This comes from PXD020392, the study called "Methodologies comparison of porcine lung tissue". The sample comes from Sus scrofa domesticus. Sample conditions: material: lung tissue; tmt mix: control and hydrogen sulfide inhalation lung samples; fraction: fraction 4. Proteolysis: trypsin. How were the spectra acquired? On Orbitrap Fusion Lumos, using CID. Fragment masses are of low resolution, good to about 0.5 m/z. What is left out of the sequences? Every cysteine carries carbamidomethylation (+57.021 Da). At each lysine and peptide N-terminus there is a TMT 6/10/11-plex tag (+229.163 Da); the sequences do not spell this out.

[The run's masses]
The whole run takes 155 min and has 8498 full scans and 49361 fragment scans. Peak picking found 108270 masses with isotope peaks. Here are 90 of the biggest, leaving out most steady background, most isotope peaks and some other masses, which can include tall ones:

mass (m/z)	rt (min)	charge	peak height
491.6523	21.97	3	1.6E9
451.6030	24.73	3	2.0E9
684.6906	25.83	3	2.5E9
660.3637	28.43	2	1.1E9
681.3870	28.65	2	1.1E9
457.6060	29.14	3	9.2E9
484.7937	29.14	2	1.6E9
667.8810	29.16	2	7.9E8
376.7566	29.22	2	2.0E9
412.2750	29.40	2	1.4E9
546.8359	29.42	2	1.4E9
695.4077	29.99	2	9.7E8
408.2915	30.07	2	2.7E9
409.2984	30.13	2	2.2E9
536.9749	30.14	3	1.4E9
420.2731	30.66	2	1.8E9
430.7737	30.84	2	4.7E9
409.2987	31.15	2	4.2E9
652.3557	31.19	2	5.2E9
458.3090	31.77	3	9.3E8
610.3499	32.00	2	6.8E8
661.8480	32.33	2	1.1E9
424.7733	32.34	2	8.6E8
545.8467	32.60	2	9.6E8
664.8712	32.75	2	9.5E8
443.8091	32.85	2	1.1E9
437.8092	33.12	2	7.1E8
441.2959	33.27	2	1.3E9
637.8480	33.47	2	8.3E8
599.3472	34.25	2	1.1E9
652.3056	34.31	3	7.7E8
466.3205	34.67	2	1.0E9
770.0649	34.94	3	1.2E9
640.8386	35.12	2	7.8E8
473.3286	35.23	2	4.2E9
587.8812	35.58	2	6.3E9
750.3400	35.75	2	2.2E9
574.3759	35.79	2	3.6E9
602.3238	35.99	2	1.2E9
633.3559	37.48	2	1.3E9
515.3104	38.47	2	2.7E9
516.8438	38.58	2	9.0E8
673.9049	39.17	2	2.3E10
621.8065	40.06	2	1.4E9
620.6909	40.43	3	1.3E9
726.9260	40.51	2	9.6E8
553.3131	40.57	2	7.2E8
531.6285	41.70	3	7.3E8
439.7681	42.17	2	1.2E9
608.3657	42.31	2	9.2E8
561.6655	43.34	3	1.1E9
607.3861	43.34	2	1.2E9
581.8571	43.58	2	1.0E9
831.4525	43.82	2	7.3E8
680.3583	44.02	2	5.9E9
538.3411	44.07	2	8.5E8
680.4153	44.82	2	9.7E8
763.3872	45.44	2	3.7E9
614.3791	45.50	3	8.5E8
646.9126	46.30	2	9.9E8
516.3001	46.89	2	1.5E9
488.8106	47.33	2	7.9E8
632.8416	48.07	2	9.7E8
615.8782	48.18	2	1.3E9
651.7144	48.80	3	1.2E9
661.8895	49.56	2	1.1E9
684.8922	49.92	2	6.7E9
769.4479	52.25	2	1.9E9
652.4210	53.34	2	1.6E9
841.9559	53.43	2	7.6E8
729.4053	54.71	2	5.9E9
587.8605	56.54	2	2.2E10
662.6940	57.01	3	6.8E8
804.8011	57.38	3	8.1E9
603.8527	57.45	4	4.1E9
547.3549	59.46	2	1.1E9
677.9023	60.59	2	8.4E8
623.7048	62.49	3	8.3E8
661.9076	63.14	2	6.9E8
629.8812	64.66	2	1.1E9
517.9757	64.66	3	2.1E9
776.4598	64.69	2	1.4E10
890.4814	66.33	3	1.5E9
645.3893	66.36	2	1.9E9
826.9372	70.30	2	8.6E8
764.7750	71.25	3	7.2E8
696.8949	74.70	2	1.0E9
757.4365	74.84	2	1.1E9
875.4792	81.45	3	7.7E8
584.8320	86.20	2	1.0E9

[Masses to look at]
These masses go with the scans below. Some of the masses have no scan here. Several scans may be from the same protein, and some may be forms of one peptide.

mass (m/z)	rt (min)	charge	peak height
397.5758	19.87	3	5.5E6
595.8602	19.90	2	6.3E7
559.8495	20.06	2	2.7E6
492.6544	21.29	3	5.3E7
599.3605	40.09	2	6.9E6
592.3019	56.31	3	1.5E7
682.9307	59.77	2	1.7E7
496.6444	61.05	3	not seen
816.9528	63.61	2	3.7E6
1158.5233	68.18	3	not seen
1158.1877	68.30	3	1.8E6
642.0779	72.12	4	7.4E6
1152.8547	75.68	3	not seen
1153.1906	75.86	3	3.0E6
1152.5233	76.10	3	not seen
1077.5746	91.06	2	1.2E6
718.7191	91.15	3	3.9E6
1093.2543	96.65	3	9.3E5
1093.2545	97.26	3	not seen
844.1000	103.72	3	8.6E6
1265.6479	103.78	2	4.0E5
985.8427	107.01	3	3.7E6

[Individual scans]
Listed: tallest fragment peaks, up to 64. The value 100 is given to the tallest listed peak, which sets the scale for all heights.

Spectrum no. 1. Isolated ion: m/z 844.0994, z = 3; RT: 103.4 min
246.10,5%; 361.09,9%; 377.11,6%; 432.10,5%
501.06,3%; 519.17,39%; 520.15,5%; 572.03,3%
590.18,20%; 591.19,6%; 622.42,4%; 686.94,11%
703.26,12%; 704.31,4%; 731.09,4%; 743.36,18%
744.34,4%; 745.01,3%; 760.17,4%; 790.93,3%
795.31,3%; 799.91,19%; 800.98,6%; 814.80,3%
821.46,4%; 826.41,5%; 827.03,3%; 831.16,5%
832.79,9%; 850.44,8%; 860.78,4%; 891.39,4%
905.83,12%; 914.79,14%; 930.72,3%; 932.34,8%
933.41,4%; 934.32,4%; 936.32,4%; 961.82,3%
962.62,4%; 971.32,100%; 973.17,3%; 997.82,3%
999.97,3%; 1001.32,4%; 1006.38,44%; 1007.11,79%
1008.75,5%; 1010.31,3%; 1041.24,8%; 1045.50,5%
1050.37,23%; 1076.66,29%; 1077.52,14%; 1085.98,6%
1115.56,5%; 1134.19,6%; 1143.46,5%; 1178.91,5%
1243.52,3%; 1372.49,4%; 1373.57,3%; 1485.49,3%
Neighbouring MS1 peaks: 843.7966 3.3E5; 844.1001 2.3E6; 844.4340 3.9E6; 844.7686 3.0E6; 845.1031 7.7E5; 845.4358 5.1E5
Match: FPEDGPELEEILTQLASADAR
Conf.: 99%
Other contenders: none found
Source protein: Dipeptidyl peptidase 3 (A0A8D1RQQ5)
Fragment ions: 246.10 y2, 361.09 y3, 432.10 y4, 519.17 y5, 590.18 y6, 703.26 y7, 932.34 y9, 1045.50 y10, 377.11 b1, 1001.32 b7, 1243.52 b9, 1372.49 b10, 686.94 b10^2, 1485.49 b11, 743.36 b11^2, 799.91 b12^2, 850.44 b13^2, 914.79 b14^2, 971.32 b15^2, 1006.38 b16^2, 1050.37 b17^2, 790.93 b12-18^2, 1041.24 b17-18^2, 1076.66 b18-18^2, 905.83 b14-18^2 or b14-17^2, 520.15 y5 M+1, 591.19 y6 M+1, 704.31 y7 M+1, 933.41 y9 M+1, 1373.57 b10 M+1

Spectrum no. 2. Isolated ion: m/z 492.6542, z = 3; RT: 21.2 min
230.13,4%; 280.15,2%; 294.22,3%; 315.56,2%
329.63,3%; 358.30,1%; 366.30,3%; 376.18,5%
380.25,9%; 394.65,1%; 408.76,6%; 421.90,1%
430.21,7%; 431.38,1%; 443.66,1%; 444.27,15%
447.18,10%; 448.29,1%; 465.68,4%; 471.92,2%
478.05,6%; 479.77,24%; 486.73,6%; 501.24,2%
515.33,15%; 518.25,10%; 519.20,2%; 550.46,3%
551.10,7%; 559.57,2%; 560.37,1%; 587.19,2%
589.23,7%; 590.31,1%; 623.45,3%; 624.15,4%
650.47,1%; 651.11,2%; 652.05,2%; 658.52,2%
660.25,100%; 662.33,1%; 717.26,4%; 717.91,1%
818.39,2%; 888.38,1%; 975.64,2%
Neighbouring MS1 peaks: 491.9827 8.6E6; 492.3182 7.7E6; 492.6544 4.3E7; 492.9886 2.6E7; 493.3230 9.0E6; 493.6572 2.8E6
Match: KATGAAAAK
Conf.: 99%
Other contenders: none found
Source protein: H15 domain-containing protein (A0A4X1VK10)
Fragment ions: 376.18 y1, 447.18 y2, 518.25 y3, 589.23 y4, 660.25 y5, 717.26 y6, 818.39 y7, 294.22 b1^2, 329.63 b2^2, 380.25 b3^2, 408.76 b4^2, 444.27 b5^2, 479.77 b6^2, 515.33 b7^2, 430.21 y2-17, 486.73 precursor-18^3, 431.38 y2-17 M+1, 448.29 y2 M+1, 519.20 y3 M+1, 590.31 y4 M+1

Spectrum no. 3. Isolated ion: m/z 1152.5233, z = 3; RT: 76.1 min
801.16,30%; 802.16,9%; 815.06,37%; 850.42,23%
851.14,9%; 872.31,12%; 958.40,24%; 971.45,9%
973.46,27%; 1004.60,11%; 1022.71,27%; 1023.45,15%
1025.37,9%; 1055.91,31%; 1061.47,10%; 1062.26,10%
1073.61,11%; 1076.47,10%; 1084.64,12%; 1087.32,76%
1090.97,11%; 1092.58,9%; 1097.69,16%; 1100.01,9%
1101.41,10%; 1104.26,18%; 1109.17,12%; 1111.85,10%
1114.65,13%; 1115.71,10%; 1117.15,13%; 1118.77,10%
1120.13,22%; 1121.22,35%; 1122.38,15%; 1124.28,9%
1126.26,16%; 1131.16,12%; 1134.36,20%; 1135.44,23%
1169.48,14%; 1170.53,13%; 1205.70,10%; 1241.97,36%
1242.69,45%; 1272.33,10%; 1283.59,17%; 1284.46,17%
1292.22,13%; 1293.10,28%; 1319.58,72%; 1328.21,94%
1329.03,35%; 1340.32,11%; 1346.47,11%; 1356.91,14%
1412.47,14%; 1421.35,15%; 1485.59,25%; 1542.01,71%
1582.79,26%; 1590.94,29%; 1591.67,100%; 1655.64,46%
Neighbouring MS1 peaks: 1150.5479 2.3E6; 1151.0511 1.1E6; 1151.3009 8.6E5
Match: GSGYEMMDHLDYATNEENPVTAGEQIVQQ
Conf.: 99%
Other contenders: none found
Source protein: Signal peptide peptidase-like 2A (SPPL2A, A0A8D0W0U5)
Fragment ions: 801.16 y7, 872.31 y8, 973.46 y9, 1169.48 y11, 1283.59 y12, 1655.64 y15, 815.06 b12^2, 850.42 b13^2, 1022.71 b16^2, 1087.32 b17^2, 1241.97 b20^2, 1328.21 b22^2, 1356.91 b23^2, 1421.35 b24^2, 1591.67 b27^2, 1542.01 b26^2 or y27^2, 802.16 y7 M+1, 1170.53 y11 M+1

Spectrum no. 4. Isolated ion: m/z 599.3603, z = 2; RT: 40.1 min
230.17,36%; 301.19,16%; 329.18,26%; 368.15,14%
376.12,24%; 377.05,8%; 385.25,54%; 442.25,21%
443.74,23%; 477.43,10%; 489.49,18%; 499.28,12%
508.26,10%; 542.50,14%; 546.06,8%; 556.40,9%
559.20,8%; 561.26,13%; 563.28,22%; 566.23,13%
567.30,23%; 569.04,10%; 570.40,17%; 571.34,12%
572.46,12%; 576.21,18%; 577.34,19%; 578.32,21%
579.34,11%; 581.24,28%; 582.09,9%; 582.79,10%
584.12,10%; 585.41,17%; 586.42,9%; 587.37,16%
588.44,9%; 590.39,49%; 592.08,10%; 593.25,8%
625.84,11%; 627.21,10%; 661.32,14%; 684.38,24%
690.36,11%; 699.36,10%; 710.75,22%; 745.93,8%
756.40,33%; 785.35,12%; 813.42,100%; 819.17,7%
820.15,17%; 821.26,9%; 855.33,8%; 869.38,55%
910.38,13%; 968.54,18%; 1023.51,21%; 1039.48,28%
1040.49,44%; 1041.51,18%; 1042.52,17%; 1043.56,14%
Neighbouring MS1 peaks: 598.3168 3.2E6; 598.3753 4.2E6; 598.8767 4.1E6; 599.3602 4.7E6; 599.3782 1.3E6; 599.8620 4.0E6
Match: VIGAGGEPLR
Conf.: 99%
Other contenders: none found
Source protein: IKAROS family zinc finger 1 (IKZF1, A0A8D1FRA7)
Fragment ions: 385.25 y3, 699.36 y7, 756.40 y8, 869.38 y9, 329.18 b1, 442.25 b2, 499.28 b3, 570.40 b4, 684.38 b6, 813.42 b7, 910.38 b8, 1023.51 b9, 368.15 y3-17, 301.19 a1, 590.39 precursor-18^2

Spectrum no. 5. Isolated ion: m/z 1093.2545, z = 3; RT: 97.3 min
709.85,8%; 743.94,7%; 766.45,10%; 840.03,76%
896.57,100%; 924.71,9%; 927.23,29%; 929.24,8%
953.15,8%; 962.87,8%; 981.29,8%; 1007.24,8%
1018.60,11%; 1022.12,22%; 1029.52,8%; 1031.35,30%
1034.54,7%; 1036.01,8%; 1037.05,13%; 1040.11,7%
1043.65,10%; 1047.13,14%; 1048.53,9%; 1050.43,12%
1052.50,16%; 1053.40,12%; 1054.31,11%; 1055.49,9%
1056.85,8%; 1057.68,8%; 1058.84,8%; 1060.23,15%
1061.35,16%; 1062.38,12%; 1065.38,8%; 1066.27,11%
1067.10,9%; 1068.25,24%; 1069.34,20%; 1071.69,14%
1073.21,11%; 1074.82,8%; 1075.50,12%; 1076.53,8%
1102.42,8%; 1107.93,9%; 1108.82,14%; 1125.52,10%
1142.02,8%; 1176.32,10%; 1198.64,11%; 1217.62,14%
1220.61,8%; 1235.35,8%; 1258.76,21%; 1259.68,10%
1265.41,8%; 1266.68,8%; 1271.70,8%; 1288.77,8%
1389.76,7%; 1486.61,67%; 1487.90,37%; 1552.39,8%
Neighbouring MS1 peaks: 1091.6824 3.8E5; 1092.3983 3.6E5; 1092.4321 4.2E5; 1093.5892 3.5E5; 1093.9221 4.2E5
Match: LAQDDLHIVDSLELPTADPQYLIELAR
Conf.: 90%
Other contenders: none found
Source protein: Large ribosomal subunit protein uL4m (MRPL4, A0A8D1VF91)
Fragment ions: 1102.42 y9, 1288.77 y11, 1389.76 y12, 1486.61 y13, 743.94 y13^2, 840.03 b13^2, 896.57 b14^2, 1031.35 b17^2, 1552.39 b26^2, 1217.62 y10 or b9-17

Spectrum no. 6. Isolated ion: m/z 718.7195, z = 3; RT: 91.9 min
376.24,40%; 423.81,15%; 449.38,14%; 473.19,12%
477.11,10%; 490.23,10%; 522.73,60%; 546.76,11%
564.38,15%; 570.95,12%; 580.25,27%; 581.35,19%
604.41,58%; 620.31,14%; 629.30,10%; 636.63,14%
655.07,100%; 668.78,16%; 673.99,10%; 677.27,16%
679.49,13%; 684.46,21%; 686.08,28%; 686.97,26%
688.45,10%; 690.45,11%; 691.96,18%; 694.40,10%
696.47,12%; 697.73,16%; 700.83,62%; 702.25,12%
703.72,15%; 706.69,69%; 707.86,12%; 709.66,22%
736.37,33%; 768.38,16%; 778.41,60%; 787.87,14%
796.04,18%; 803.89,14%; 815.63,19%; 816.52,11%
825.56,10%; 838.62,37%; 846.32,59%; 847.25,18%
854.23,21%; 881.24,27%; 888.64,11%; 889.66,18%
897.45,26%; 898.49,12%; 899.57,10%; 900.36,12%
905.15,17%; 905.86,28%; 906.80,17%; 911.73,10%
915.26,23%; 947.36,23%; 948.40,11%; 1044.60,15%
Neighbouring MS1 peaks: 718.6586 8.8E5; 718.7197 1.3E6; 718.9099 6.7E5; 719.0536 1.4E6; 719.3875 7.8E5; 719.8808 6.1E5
Match: AGLLALEFYTPEATSWR
Conf.: 99%
Other contenders: none found
Source protein: Dipeptidyl peptidase 3 (A0A8D1RQQ5)
Fragment ions: 620.31 y5, 846.32 y7, 947.36 y8, 629.30 y10^2, 768.38 b6, 1044.60 b8, 522.73 b8^2, 604.41 b9^2, 655.07 b10^2, 897.45 b7 or b15^2, 847.25 y7 M+1, 948.40 y8 M+1

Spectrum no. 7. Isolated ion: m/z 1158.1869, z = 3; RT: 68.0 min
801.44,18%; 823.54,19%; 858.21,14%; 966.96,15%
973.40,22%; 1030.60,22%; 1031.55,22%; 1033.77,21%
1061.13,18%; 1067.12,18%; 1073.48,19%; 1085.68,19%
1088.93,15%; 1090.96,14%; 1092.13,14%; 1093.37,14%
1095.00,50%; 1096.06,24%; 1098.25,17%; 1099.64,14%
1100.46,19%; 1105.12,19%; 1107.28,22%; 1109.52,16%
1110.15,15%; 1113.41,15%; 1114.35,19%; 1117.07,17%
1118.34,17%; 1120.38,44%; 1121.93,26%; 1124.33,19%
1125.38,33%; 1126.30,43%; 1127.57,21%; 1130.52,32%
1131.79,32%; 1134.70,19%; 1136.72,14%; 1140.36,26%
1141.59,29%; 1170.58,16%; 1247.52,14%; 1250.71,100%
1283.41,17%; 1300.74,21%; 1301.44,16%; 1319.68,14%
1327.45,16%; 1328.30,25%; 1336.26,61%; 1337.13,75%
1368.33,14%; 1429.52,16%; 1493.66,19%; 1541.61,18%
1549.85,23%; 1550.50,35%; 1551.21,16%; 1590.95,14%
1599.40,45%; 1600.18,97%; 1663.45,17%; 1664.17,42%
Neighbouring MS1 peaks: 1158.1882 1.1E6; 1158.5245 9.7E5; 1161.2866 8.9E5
Match: GSGYEM[+15.9949]MDHLDYATNEENPVTAGEQIVQQ picked at isotope +1
Conf.: 40%
Other contenders: GSGYEMM[+15.9949]DHLDYATNEEN[+0.9840]PVTAGEQIVQQ (confidence 5%); GSGYEM[+15.9949]MDHLDYATNEEN[+0.9840]PVTAGEQIVQQ (confidence 5%)
Source protein: Signal peptide peptidase-like 2A (SPPL2A, A0A8D0W0U5), if the peptide is right
Fragment ions (first sequence): 801.44 y7, 973.40 y9, 1541.61 y14, 1030.60 b16^2, 1095.00 b17^2, 1300.74 b21^2, 1336.26 b22^2, 1599.40 b27^2, 1663.45 b28^2, 1549.85 y27^2 or b26^2

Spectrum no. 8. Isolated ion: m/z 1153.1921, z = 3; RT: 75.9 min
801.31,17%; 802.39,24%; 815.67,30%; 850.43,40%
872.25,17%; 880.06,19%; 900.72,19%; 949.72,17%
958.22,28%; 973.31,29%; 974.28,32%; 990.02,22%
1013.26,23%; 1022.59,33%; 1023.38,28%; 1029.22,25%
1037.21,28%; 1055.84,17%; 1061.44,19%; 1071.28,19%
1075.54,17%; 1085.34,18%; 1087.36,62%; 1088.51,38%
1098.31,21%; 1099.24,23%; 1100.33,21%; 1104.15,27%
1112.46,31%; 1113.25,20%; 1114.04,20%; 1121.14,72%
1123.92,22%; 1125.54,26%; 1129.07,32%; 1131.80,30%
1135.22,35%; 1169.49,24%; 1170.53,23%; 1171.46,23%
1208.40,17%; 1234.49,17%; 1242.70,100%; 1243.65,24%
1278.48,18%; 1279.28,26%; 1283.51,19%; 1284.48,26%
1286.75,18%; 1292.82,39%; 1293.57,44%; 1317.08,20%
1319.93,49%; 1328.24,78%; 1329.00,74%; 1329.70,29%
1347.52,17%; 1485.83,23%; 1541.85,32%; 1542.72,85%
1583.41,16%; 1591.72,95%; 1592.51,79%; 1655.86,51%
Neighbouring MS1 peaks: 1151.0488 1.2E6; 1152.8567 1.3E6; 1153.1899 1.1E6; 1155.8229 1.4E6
Match: GSGYEMMDHLDYATN[+0.9840]EENPVTAGEQIVQQ picked at isotope +1
Conf.: 45%
Other contenders: GSGYEMMDHLDYATNEENPVTAGEQIVQQ picked at isotope +2 (confidence 20%); GSGYEMMDHLDYATNEEN[+0.9840]PVTAGEQIVQQ picked at isotope +1 (confidence 15%)
A deamidated peptide is hard to tell from a heavier isotope of the unmodified one.
Source protein: Signal peptide peptidase-like 2A (SPPL2A, A0A8D0W0U5)
Fragment ions (first sequence): 801.31 y7, 973.31 y9, 1169.49 y11, 1283.51 y12, 1541.85 y14, 850.43 b13^2, 1087.36 b17^2, 1242.70 b20^2, 1485.83 b25^2, 1591.72 b27^2, 1655.86 b28^2

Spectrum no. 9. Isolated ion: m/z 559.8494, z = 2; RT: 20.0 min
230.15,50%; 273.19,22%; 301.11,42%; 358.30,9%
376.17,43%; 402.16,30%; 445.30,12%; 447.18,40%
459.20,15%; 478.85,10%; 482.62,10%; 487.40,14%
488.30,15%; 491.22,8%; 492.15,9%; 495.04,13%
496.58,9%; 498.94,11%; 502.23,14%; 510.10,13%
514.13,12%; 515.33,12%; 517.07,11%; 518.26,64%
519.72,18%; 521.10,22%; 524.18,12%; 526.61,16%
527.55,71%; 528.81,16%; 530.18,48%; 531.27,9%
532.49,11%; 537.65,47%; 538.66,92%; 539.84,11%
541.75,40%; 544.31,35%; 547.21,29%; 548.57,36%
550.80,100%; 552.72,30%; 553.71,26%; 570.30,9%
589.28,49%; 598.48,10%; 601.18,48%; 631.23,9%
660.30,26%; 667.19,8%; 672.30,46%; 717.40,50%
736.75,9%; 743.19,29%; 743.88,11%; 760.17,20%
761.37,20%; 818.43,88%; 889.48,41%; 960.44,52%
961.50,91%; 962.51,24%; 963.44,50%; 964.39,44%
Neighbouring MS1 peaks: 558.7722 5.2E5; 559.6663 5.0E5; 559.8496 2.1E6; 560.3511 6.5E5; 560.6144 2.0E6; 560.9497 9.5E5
Compared with scan 2, this peptide measures about 357.26 Da lighter. The peaks in common include scan 2's y1, y2, y3, y4, y5, y6 and y7.
Match: ATGAAAAK
Conf.: 99%
Other contenders: none found
Source protein: H15 domain-containing protein (A0A4X1VK10)
Fragment ions: 376.17 y1, 447.18 y2, 518.26 y3, 589.28 y4, 660.30 y5, 717.40 y6, 818.43 y7, 301.11 b1, 402.16 b2, 459.20 b3, 530.18 b4, 601.18 b5, 672.30 b6, 743.19 b7, 273.19 a1, 502.23 a4, 550.80 precursor-18^2, 531.27 b4 M+1

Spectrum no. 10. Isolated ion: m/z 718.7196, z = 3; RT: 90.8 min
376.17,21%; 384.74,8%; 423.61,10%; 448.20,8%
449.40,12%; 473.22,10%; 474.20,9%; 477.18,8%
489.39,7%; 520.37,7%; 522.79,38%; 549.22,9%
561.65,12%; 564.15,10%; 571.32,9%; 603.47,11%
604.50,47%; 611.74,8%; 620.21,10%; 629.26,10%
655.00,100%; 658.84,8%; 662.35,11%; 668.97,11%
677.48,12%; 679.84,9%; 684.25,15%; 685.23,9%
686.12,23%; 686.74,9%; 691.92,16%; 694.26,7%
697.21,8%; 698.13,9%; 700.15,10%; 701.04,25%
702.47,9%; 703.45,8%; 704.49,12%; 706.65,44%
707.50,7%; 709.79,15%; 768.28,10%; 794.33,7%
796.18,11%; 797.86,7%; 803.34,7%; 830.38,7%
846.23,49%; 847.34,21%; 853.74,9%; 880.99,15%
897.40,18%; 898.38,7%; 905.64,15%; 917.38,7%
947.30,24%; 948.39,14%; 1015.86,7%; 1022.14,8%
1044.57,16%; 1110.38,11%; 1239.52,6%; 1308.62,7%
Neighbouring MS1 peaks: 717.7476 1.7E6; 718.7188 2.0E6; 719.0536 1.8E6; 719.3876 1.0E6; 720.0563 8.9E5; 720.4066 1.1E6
Same precursor as scan 6. The peaks in common include that scan's b8, b8^2, b9^2, b10^2, y5, y7, y8 and y10^2.
Match: AGLLALEFYTPEATSWR
Conf.: 99%
Other contenders: none found
Source protein: Dipeptidyl peptidase 3 (A0A8D1RQQ5)
Fragment ions: 448.20 y3, 549.22 y4, 620.21 y5, 846.23 y7, 423.61 y7^2, 947.30 y8, 1110.38 y9, 629.26 y10^2, 897.40 b7, 1044.57 b8, 522.79 b8^2, 604.50 b9^2, 1308.62 b10, 655.00 b10^2, 803.34 b13^2, 853.74 b14^2, 1239.52 y10-18, 794.33 b13-18^2, 768.28 b12^2 or b6, 847.34 y7 M+1, 898.38 b7 M+1, 948.39 y8 M+1

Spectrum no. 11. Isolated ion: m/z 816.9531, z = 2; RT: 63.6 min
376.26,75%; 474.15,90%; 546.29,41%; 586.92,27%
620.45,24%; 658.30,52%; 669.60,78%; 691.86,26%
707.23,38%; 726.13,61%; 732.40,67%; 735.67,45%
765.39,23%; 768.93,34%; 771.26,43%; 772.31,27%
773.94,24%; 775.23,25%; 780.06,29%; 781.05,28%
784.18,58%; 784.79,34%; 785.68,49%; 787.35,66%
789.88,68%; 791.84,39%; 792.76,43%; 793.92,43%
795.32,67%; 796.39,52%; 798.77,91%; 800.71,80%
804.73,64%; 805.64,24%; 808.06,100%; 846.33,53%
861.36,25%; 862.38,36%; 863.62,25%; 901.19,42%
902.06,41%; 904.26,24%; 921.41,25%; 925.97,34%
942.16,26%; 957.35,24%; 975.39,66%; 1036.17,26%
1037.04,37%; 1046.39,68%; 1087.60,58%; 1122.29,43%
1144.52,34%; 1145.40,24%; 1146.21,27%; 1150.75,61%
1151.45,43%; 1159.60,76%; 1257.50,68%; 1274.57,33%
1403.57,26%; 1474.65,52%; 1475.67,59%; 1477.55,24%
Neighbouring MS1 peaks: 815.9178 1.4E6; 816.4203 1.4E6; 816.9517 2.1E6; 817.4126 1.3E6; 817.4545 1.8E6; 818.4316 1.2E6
Match: EDLAENWGIK
Conf.: 99%
Other contenders: none found
Source protein: Chitobiosyldiphosphodolichol beta-mannosyltransferase (ALG1, F1RKX2)
Fragment ions: 376.26 y1, 546.29 y3, 732.40 y4, 846.33 y5, 975.39 y6, 1046.39 y7, 1159.60 y8, 1274.57 y9, 474.15 b2, 658.30 b4, 787.35 b5, 901.19 b6, 1087.60 b7, 1144.52 b8, 1257.50 b9, 957.35 y6-18, 808.06 precursor-18^2, 1145.40 b8 M+1

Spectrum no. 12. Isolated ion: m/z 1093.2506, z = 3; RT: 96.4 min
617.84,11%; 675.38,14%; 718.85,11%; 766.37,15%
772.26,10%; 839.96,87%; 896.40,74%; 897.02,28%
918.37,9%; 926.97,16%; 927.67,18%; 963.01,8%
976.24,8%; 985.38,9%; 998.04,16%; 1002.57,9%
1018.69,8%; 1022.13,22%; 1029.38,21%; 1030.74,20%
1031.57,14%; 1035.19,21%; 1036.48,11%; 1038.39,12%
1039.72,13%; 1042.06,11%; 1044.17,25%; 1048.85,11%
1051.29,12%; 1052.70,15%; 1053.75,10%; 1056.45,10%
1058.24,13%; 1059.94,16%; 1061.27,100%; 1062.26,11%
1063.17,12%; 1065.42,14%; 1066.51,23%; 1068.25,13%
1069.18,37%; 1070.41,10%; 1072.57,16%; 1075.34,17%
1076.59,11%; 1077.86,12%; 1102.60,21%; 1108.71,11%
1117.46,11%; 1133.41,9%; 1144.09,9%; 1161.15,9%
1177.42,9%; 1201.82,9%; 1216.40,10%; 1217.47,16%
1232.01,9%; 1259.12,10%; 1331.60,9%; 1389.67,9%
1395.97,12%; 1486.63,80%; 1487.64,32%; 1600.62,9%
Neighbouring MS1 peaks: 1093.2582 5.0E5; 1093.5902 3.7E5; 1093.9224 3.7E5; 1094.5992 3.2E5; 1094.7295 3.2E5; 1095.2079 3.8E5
The same precursor as scan 5. Recurring here: that scan's b13^2, b14^2, y9, y12 and y13.
Match: LAQDDLHIVDSLELPTADPQYLIELAR
Conf.: 90%
Other contenders: none found
Source protein: Large ribosomal subunit protein uL4m (MRPL4, A0A8D1VF91)
Fragment ions: 1102.60 y9, 1217.47 y10, 1389.67 y12, 1486.63 y13, 772.26 b5, 617.84 b9^2, 675.38 b10^2, 718.85 b11^2, 839.96 b13^2, 896.40 b14^2, 1395.97 b23^2, 1117.46 b8-18, 1331.60 b10-18, 1487.64 y13 M+1

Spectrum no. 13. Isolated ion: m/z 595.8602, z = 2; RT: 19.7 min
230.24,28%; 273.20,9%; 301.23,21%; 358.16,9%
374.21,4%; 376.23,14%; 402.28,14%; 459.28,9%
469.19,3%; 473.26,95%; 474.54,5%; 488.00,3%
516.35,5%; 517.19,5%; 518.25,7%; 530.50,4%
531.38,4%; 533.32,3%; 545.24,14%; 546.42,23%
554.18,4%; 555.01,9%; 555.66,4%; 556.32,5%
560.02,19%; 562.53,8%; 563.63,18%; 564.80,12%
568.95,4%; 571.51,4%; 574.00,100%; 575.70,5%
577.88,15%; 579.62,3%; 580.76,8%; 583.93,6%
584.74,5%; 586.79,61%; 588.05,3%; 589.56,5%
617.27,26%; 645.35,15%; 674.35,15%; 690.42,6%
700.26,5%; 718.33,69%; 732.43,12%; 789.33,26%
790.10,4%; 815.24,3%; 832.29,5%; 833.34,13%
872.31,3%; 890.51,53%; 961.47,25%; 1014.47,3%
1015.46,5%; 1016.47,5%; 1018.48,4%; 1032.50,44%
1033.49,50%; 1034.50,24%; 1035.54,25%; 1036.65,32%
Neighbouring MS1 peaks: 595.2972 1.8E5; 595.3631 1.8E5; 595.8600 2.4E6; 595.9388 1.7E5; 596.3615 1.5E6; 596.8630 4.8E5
Match: ATGSATPK
Conf.: 99%
Other contenders: none found
Source protein: H15 domain-containing protein (A0A4X1VK10)
Fragment ions: 376.23 y1, 473.26 y2, 645.35 y4, 732.43 y5, 789.33 y6, 890.51 y7, 301.23 b1, 402.28 b2, 459.28 b3, 617.27 b5, 718.33 b6, 815.24 b7, 556.32 y3-18, 700.26 b6-18, 273.20 a1, 374.21 a2, 518.25 a4, 690.42 a6, 586.79 precursor-18^2

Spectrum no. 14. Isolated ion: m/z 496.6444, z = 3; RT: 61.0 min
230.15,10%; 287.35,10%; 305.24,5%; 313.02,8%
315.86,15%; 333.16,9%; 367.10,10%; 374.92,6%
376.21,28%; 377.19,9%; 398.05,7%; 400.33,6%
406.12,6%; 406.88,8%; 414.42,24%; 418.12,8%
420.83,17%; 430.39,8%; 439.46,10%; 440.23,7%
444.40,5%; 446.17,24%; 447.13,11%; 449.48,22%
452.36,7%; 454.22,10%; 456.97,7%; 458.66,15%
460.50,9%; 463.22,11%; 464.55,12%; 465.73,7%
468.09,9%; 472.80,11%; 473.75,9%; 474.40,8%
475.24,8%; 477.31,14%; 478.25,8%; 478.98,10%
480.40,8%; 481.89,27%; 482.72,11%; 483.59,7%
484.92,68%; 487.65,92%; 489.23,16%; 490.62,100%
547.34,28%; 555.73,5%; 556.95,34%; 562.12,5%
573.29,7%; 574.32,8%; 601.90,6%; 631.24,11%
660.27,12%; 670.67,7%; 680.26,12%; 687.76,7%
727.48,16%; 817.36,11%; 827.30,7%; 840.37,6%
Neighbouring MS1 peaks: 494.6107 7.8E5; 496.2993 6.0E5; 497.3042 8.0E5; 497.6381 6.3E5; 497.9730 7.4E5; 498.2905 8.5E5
Match: LLVDGLGNTK
Conf.: 99%
Other contenders: none found
Source protein: Ankyrin repeat domain containing 50 (ANKRD50, A0A8D0KCD3)
Fragment ions: 376.21 y1, 477.31 y2, 727.48 b5, 420.83 b6^2, 449.48 b7^2, 556.95 b9^2, 574.32 y3-17, 490.62 precursor-18^3, 377.19 y1 M+1

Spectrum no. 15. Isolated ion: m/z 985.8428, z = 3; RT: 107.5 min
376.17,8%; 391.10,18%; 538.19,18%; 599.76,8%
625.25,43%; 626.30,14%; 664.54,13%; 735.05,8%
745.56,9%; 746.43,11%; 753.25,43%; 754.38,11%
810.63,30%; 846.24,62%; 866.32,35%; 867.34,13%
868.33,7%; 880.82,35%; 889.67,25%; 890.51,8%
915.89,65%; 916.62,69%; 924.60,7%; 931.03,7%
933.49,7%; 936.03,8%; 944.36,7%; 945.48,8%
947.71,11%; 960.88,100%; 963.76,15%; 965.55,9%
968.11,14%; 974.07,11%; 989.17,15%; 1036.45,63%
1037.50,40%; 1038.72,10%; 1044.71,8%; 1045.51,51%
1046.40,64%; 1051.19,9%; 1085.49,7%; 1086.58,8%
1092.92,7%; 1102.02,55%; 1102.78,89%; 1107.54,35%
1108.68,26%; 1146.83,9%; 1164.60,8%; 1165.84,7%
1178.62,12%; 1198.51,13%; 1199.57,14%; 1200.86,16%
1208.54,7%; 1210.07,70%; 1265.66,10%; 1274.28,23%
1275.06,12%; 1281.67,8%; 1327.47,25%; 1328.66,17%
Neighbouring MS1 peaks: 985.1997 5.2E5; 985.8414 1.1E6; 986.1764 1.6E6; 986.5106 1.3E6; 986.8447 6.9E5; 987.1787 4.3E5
Match: LEGSEVQLLEYEASAAGLIQSFSER
Conf.: 99%
Other contenders: none found
Source protein: Dipeptidyl peptidase 3 (A0A8D1RQQ5)
Fragment ions: 391.10 y3, 538.19 y4, 625.25 y5, 753.25 y6, 866.32 y7, 1036.45 y9, 1107.54 y10, 1178.62 y11, 1265.66 y12, 936.03 y17^2, 1085.49 b8, 1198.51 b9, 599.76 b9^2, 810.63 b12^2, 846.24 b13^2, 889.67 b14^2, 960.88 b16^2, 989.17 b17^2, 1045.51 b18^2, 1102.02 b19^2, 1210.07 b21^2, 915.89 b15-18^2, 1092.92 b19-18^2, 1274.28 b22-18^2, 944.36 a7, 626.30 y5 M+1, 754.38 y6 M+1, 867.34 y7 M+1, 1037.50 y9 M+1, 1108.68 y10 M+1

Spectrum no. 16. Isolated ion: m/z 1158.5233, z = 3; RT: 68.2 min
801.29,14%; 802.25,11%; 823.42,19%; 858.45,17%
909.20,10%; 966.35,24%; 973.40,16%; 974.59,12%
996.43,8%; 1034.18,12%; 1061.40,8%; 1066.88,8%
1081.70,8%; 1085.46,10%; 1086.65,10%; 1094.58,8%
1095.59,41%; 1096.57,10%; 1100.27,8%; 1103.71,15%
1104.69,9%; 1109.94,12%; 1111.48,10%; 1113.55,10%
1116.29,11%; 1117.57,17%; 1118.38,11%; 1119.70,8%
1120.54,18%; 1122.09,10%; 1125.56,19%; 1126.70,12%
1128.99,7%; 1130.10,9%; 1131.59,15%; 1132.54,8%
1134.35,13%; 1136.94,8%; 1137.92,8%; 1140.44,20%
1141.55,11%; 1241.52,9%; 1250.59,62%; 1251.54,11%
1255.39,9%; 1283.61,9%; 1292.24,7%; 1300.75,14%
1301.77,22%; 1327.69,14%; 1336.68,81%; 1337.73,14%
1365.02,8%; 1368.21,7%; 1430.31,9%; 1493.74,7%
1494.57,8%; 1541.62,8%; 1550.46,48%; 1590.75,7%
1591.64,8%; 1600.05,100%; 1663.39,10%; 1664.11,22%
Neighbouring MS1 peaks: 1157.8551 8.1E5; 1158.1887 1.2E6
Match: GSGYEM[+15.9949]MDHLDYATN[+0.9840]EENPVTAGEQIVQQ picked at isotope +1
Conf.: 65%
Other contenders: GSGYEM[+15.9949]MDHLDYATNEENPVTAGEQIVQQ picked at isotope +2 (confidence 5%)
A deamidated peptide is hard to tell from a heavier isotope of the unmodified one.
Source protein: Signal peptide peptidase-like 2A (SPPL2A, A0A8D0W0U5), if the peptide is right
Fragment ions (first sequence): 801.29 y7, 973.40 y9, 1283.61 y12, 1116.29 b8, 858.45 b13^2, 909.20 b14^2, 966.35 b15^2, 1095.59 b17^2, 1250.59 b20^2, 1336.68 b22^2, 1365.02 b23^2, 1493.74 b25^2, 1600.05 b27^2, 1664.11 b28^2, 1086.65 b17-18^2, 1292.24 b21-18^2, 1327.69 b22-18^2, 1590.75 b27-18^2, 1550.46 y27^2 or b26^2, 974.59 y9 M+1

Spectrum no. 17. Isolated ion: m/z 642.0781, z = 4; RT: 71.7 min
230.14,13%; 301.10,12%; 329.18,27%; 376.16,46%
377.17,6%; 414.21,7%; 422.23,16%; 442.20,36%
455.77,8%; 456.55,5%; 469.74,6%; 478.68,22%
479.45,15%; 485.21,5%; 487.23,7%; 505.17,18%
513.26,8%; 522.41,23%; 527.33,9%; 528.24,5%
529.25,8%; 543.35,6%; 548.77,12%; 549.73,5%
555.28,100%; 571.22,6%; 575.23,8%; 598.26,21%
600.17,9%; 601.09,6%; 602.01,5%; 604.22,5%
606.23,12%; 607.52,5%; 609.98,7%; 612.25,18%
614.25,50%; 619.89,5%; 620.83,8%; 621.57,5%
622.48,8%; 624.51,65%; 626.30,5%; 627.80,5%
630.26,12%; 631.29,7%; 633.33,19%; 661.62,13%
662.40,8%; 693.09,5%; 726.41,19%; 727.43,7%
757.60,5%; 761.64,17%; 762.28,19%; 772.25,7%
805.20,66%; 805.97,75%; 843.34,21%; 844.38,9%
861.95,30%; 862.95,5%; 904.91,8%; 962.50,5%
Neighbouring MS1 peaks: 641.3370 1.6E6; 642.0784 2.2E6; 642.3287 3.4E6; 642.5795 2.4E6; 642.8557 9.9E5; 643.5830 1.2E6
Match: TVGLGDAISAEGLFYSEVHPHH
Conf.: 99%
Other contenders: none found
Source protein: ADP-dependent glucokinase (ADPGK, A0A0B8RT97)
Fragment ions: 527.33 y4, 626.30 y5, 633.33 y10^2, 661.62 y11^2, 726.41 y12^2, 762.28 y13^2, 805.20 y14^2, 861.95 y15^2, 575.23 y15^3, 487.23 b3, 843.34 b7, 622.48 b11^2, 844.38 b7 M+1

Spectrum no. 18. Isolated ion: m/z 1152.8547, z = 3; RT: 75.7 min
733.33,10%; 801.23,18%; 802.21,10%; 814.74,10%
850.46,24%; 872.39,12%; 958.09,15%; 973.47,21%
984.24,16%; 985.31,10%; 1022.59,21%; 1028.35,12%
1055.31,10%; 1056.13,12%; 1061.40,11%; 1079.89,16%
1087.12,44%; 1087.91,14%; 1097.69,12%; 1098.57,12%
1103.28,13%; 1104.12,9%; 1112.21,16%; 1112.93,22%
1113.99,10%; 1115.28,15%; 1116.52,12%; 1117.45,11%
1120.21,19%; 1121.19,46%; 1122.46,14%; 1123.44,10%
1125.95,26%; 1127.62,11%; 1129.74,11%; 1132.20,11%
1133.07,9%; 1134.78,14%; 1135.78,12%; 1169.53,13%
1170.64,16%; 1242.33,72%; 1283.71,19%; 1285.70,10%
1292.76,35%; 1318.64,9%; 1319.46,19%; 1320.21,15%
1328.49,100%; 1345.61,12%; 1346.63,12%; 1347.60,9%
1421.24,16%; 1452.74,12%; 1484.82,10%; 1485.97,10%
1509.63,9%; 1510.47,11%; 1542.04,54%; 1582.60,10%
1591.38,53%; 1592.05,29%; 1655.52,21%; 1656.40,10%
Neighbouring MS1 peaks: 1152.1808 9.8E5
Match: GSGYEMMDHLDYATNEENPVTAGEQIVQQ picked at isotope +1
Conf.: 80%
Other contenders: GSGYEMMDHLDYATNEEN[+0.9840]PVTAGEQIVQQ (confidence 5%)
Source protein: Signal peptide peptidase-like 2A (SPPL2A, A0A8D0W0U5)
Fragment ions (first sequence): 801.23 y7, 872.39 y8, 973.47 y9, 1169.53 y11, 1283.71 y12, 733.33 b11^2, 850.46 b13^2, 958.09 b15^2, 1022.59 b16^2, 1087.12 b17^2, 1242.33 b20^2, 1292.76 b21^2, 1328.49 b22^2, 1421.24 b24^2, 1591.38 b27^2, 1542.04 y27^2 or b26^2, 1655.52 b28^2 or y15, 802.21 y7 M+1

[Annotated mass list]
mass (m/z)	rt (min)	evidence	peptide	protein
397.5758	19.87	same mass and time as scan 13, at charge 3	ATGSATPK	H15 domain-containing protein (A0A4X1VK10)
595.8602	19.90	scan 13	ATGSATPK	H15 domain-containing protein (A0A4X1VK10)
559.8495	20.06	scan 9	ATGAAAAK	H15 domain-containing protein (A0A4X1VK10)
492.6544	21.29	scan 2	KATGAAAAK	H15 domain-containing protein (A0A4X1VK10)
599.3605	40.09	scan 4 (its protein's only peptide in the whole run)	VIGAGGEPLR	IKZF1 (rests on one peptide)
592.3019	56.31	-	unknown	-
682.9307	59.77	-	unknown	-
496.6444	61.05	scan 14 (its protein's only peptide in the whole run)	LLVDGLGNTK	ANKRD50 (rests on one peptide)
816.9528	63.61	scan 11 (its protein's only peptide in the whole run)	EDLAENWGIK	ALG1 (rests on one peptide)
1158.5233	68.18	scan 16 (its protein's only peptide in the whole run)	GSGYEM[+15.9949]MDHLDYATN[+0.9840]EENPVTAGEQIVQQ picked at isotope +1 (uncertain)	SPPL2A, if the peptide is right (rests on one peptide)
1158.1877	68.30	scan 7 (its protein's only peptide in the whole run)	GSGYEM[+15.9949]MDHLDYATNEENPVTAGEQIVQQ picked at isotope +1 (only a guess)	SPPL2A, if the peptide is right (rests on one peptide)
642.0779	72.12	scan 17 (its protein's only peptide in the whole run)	TVGLGDAISAEGLFYSEVHPHH	ADPGK (rests on one peptide)
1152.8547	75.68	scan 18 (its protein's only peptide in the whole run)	GSGYEMMDHLDYATNEENPVTAGEQIVQQ picked at isotope +1 (modification uncertain)	SPPL2A (rests on one peptide)
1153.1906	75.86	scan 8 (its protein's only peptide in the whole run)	GSGYEMMDHLDYATN[+0.9840]EENPVTAGEQIVQQ picked at isotope +1 (uncertain)	SPPL2A (rests on one peptide)
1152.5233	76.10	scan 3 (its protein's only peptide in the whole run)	GSGYEMMDHLDYATNEENPVTAGEQIVQQ	SPPL2A (rests on one peptide)
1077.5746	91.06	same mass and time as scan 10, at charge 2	AGLLALEFYTPEATSWR	Dipeptidyl peptidase 3 (A0A8D1RQQ5)
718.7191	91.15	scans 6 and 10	AGLLALEFYTPEATSWR	Dipeptidyl peptidase 3 (A0A8D1RQQ5)
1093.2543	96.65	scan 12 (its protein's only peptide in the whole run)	LAQDDLHIVDSLELPTADPQYLIELAR	MRPL4 (rests on one peptide)
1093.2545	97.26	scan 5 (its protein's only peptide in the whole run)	LAQDDLHIVDSLELPTADPQYLIELAR	MRPL4 (rests on one peptide)
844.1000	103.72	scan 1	FPEDGPELEEILTQLASADAR	Dipeptidyl peptidase 3 (A0A8D1RQQ5)
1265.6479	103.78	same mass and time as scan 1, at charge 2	FPEDGPELEEILTQLASADAR	Dipeptidyl peptidase 3 (A0A8D1RQQ5)
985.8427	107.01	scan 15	LEGSEVQLLEYEASAAGLIQSFSER	Dipeptidyl peptidase 3 (A0A8D1RQQ5)

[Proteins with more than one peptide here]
- Scans 1, 6, 10 and 15: 3 peptides of Dipeptidyl peptidase 3 (A0A8D1RQQ5). These scans cover residues 569-585 and 700-745 of its 758 residues.
- Scans 2, 9 and 13: 3 peptides of H15 domain-containing protein (A0A4X1VK10). These scans cover residues 141-148 and 205-213 of its 282 residues.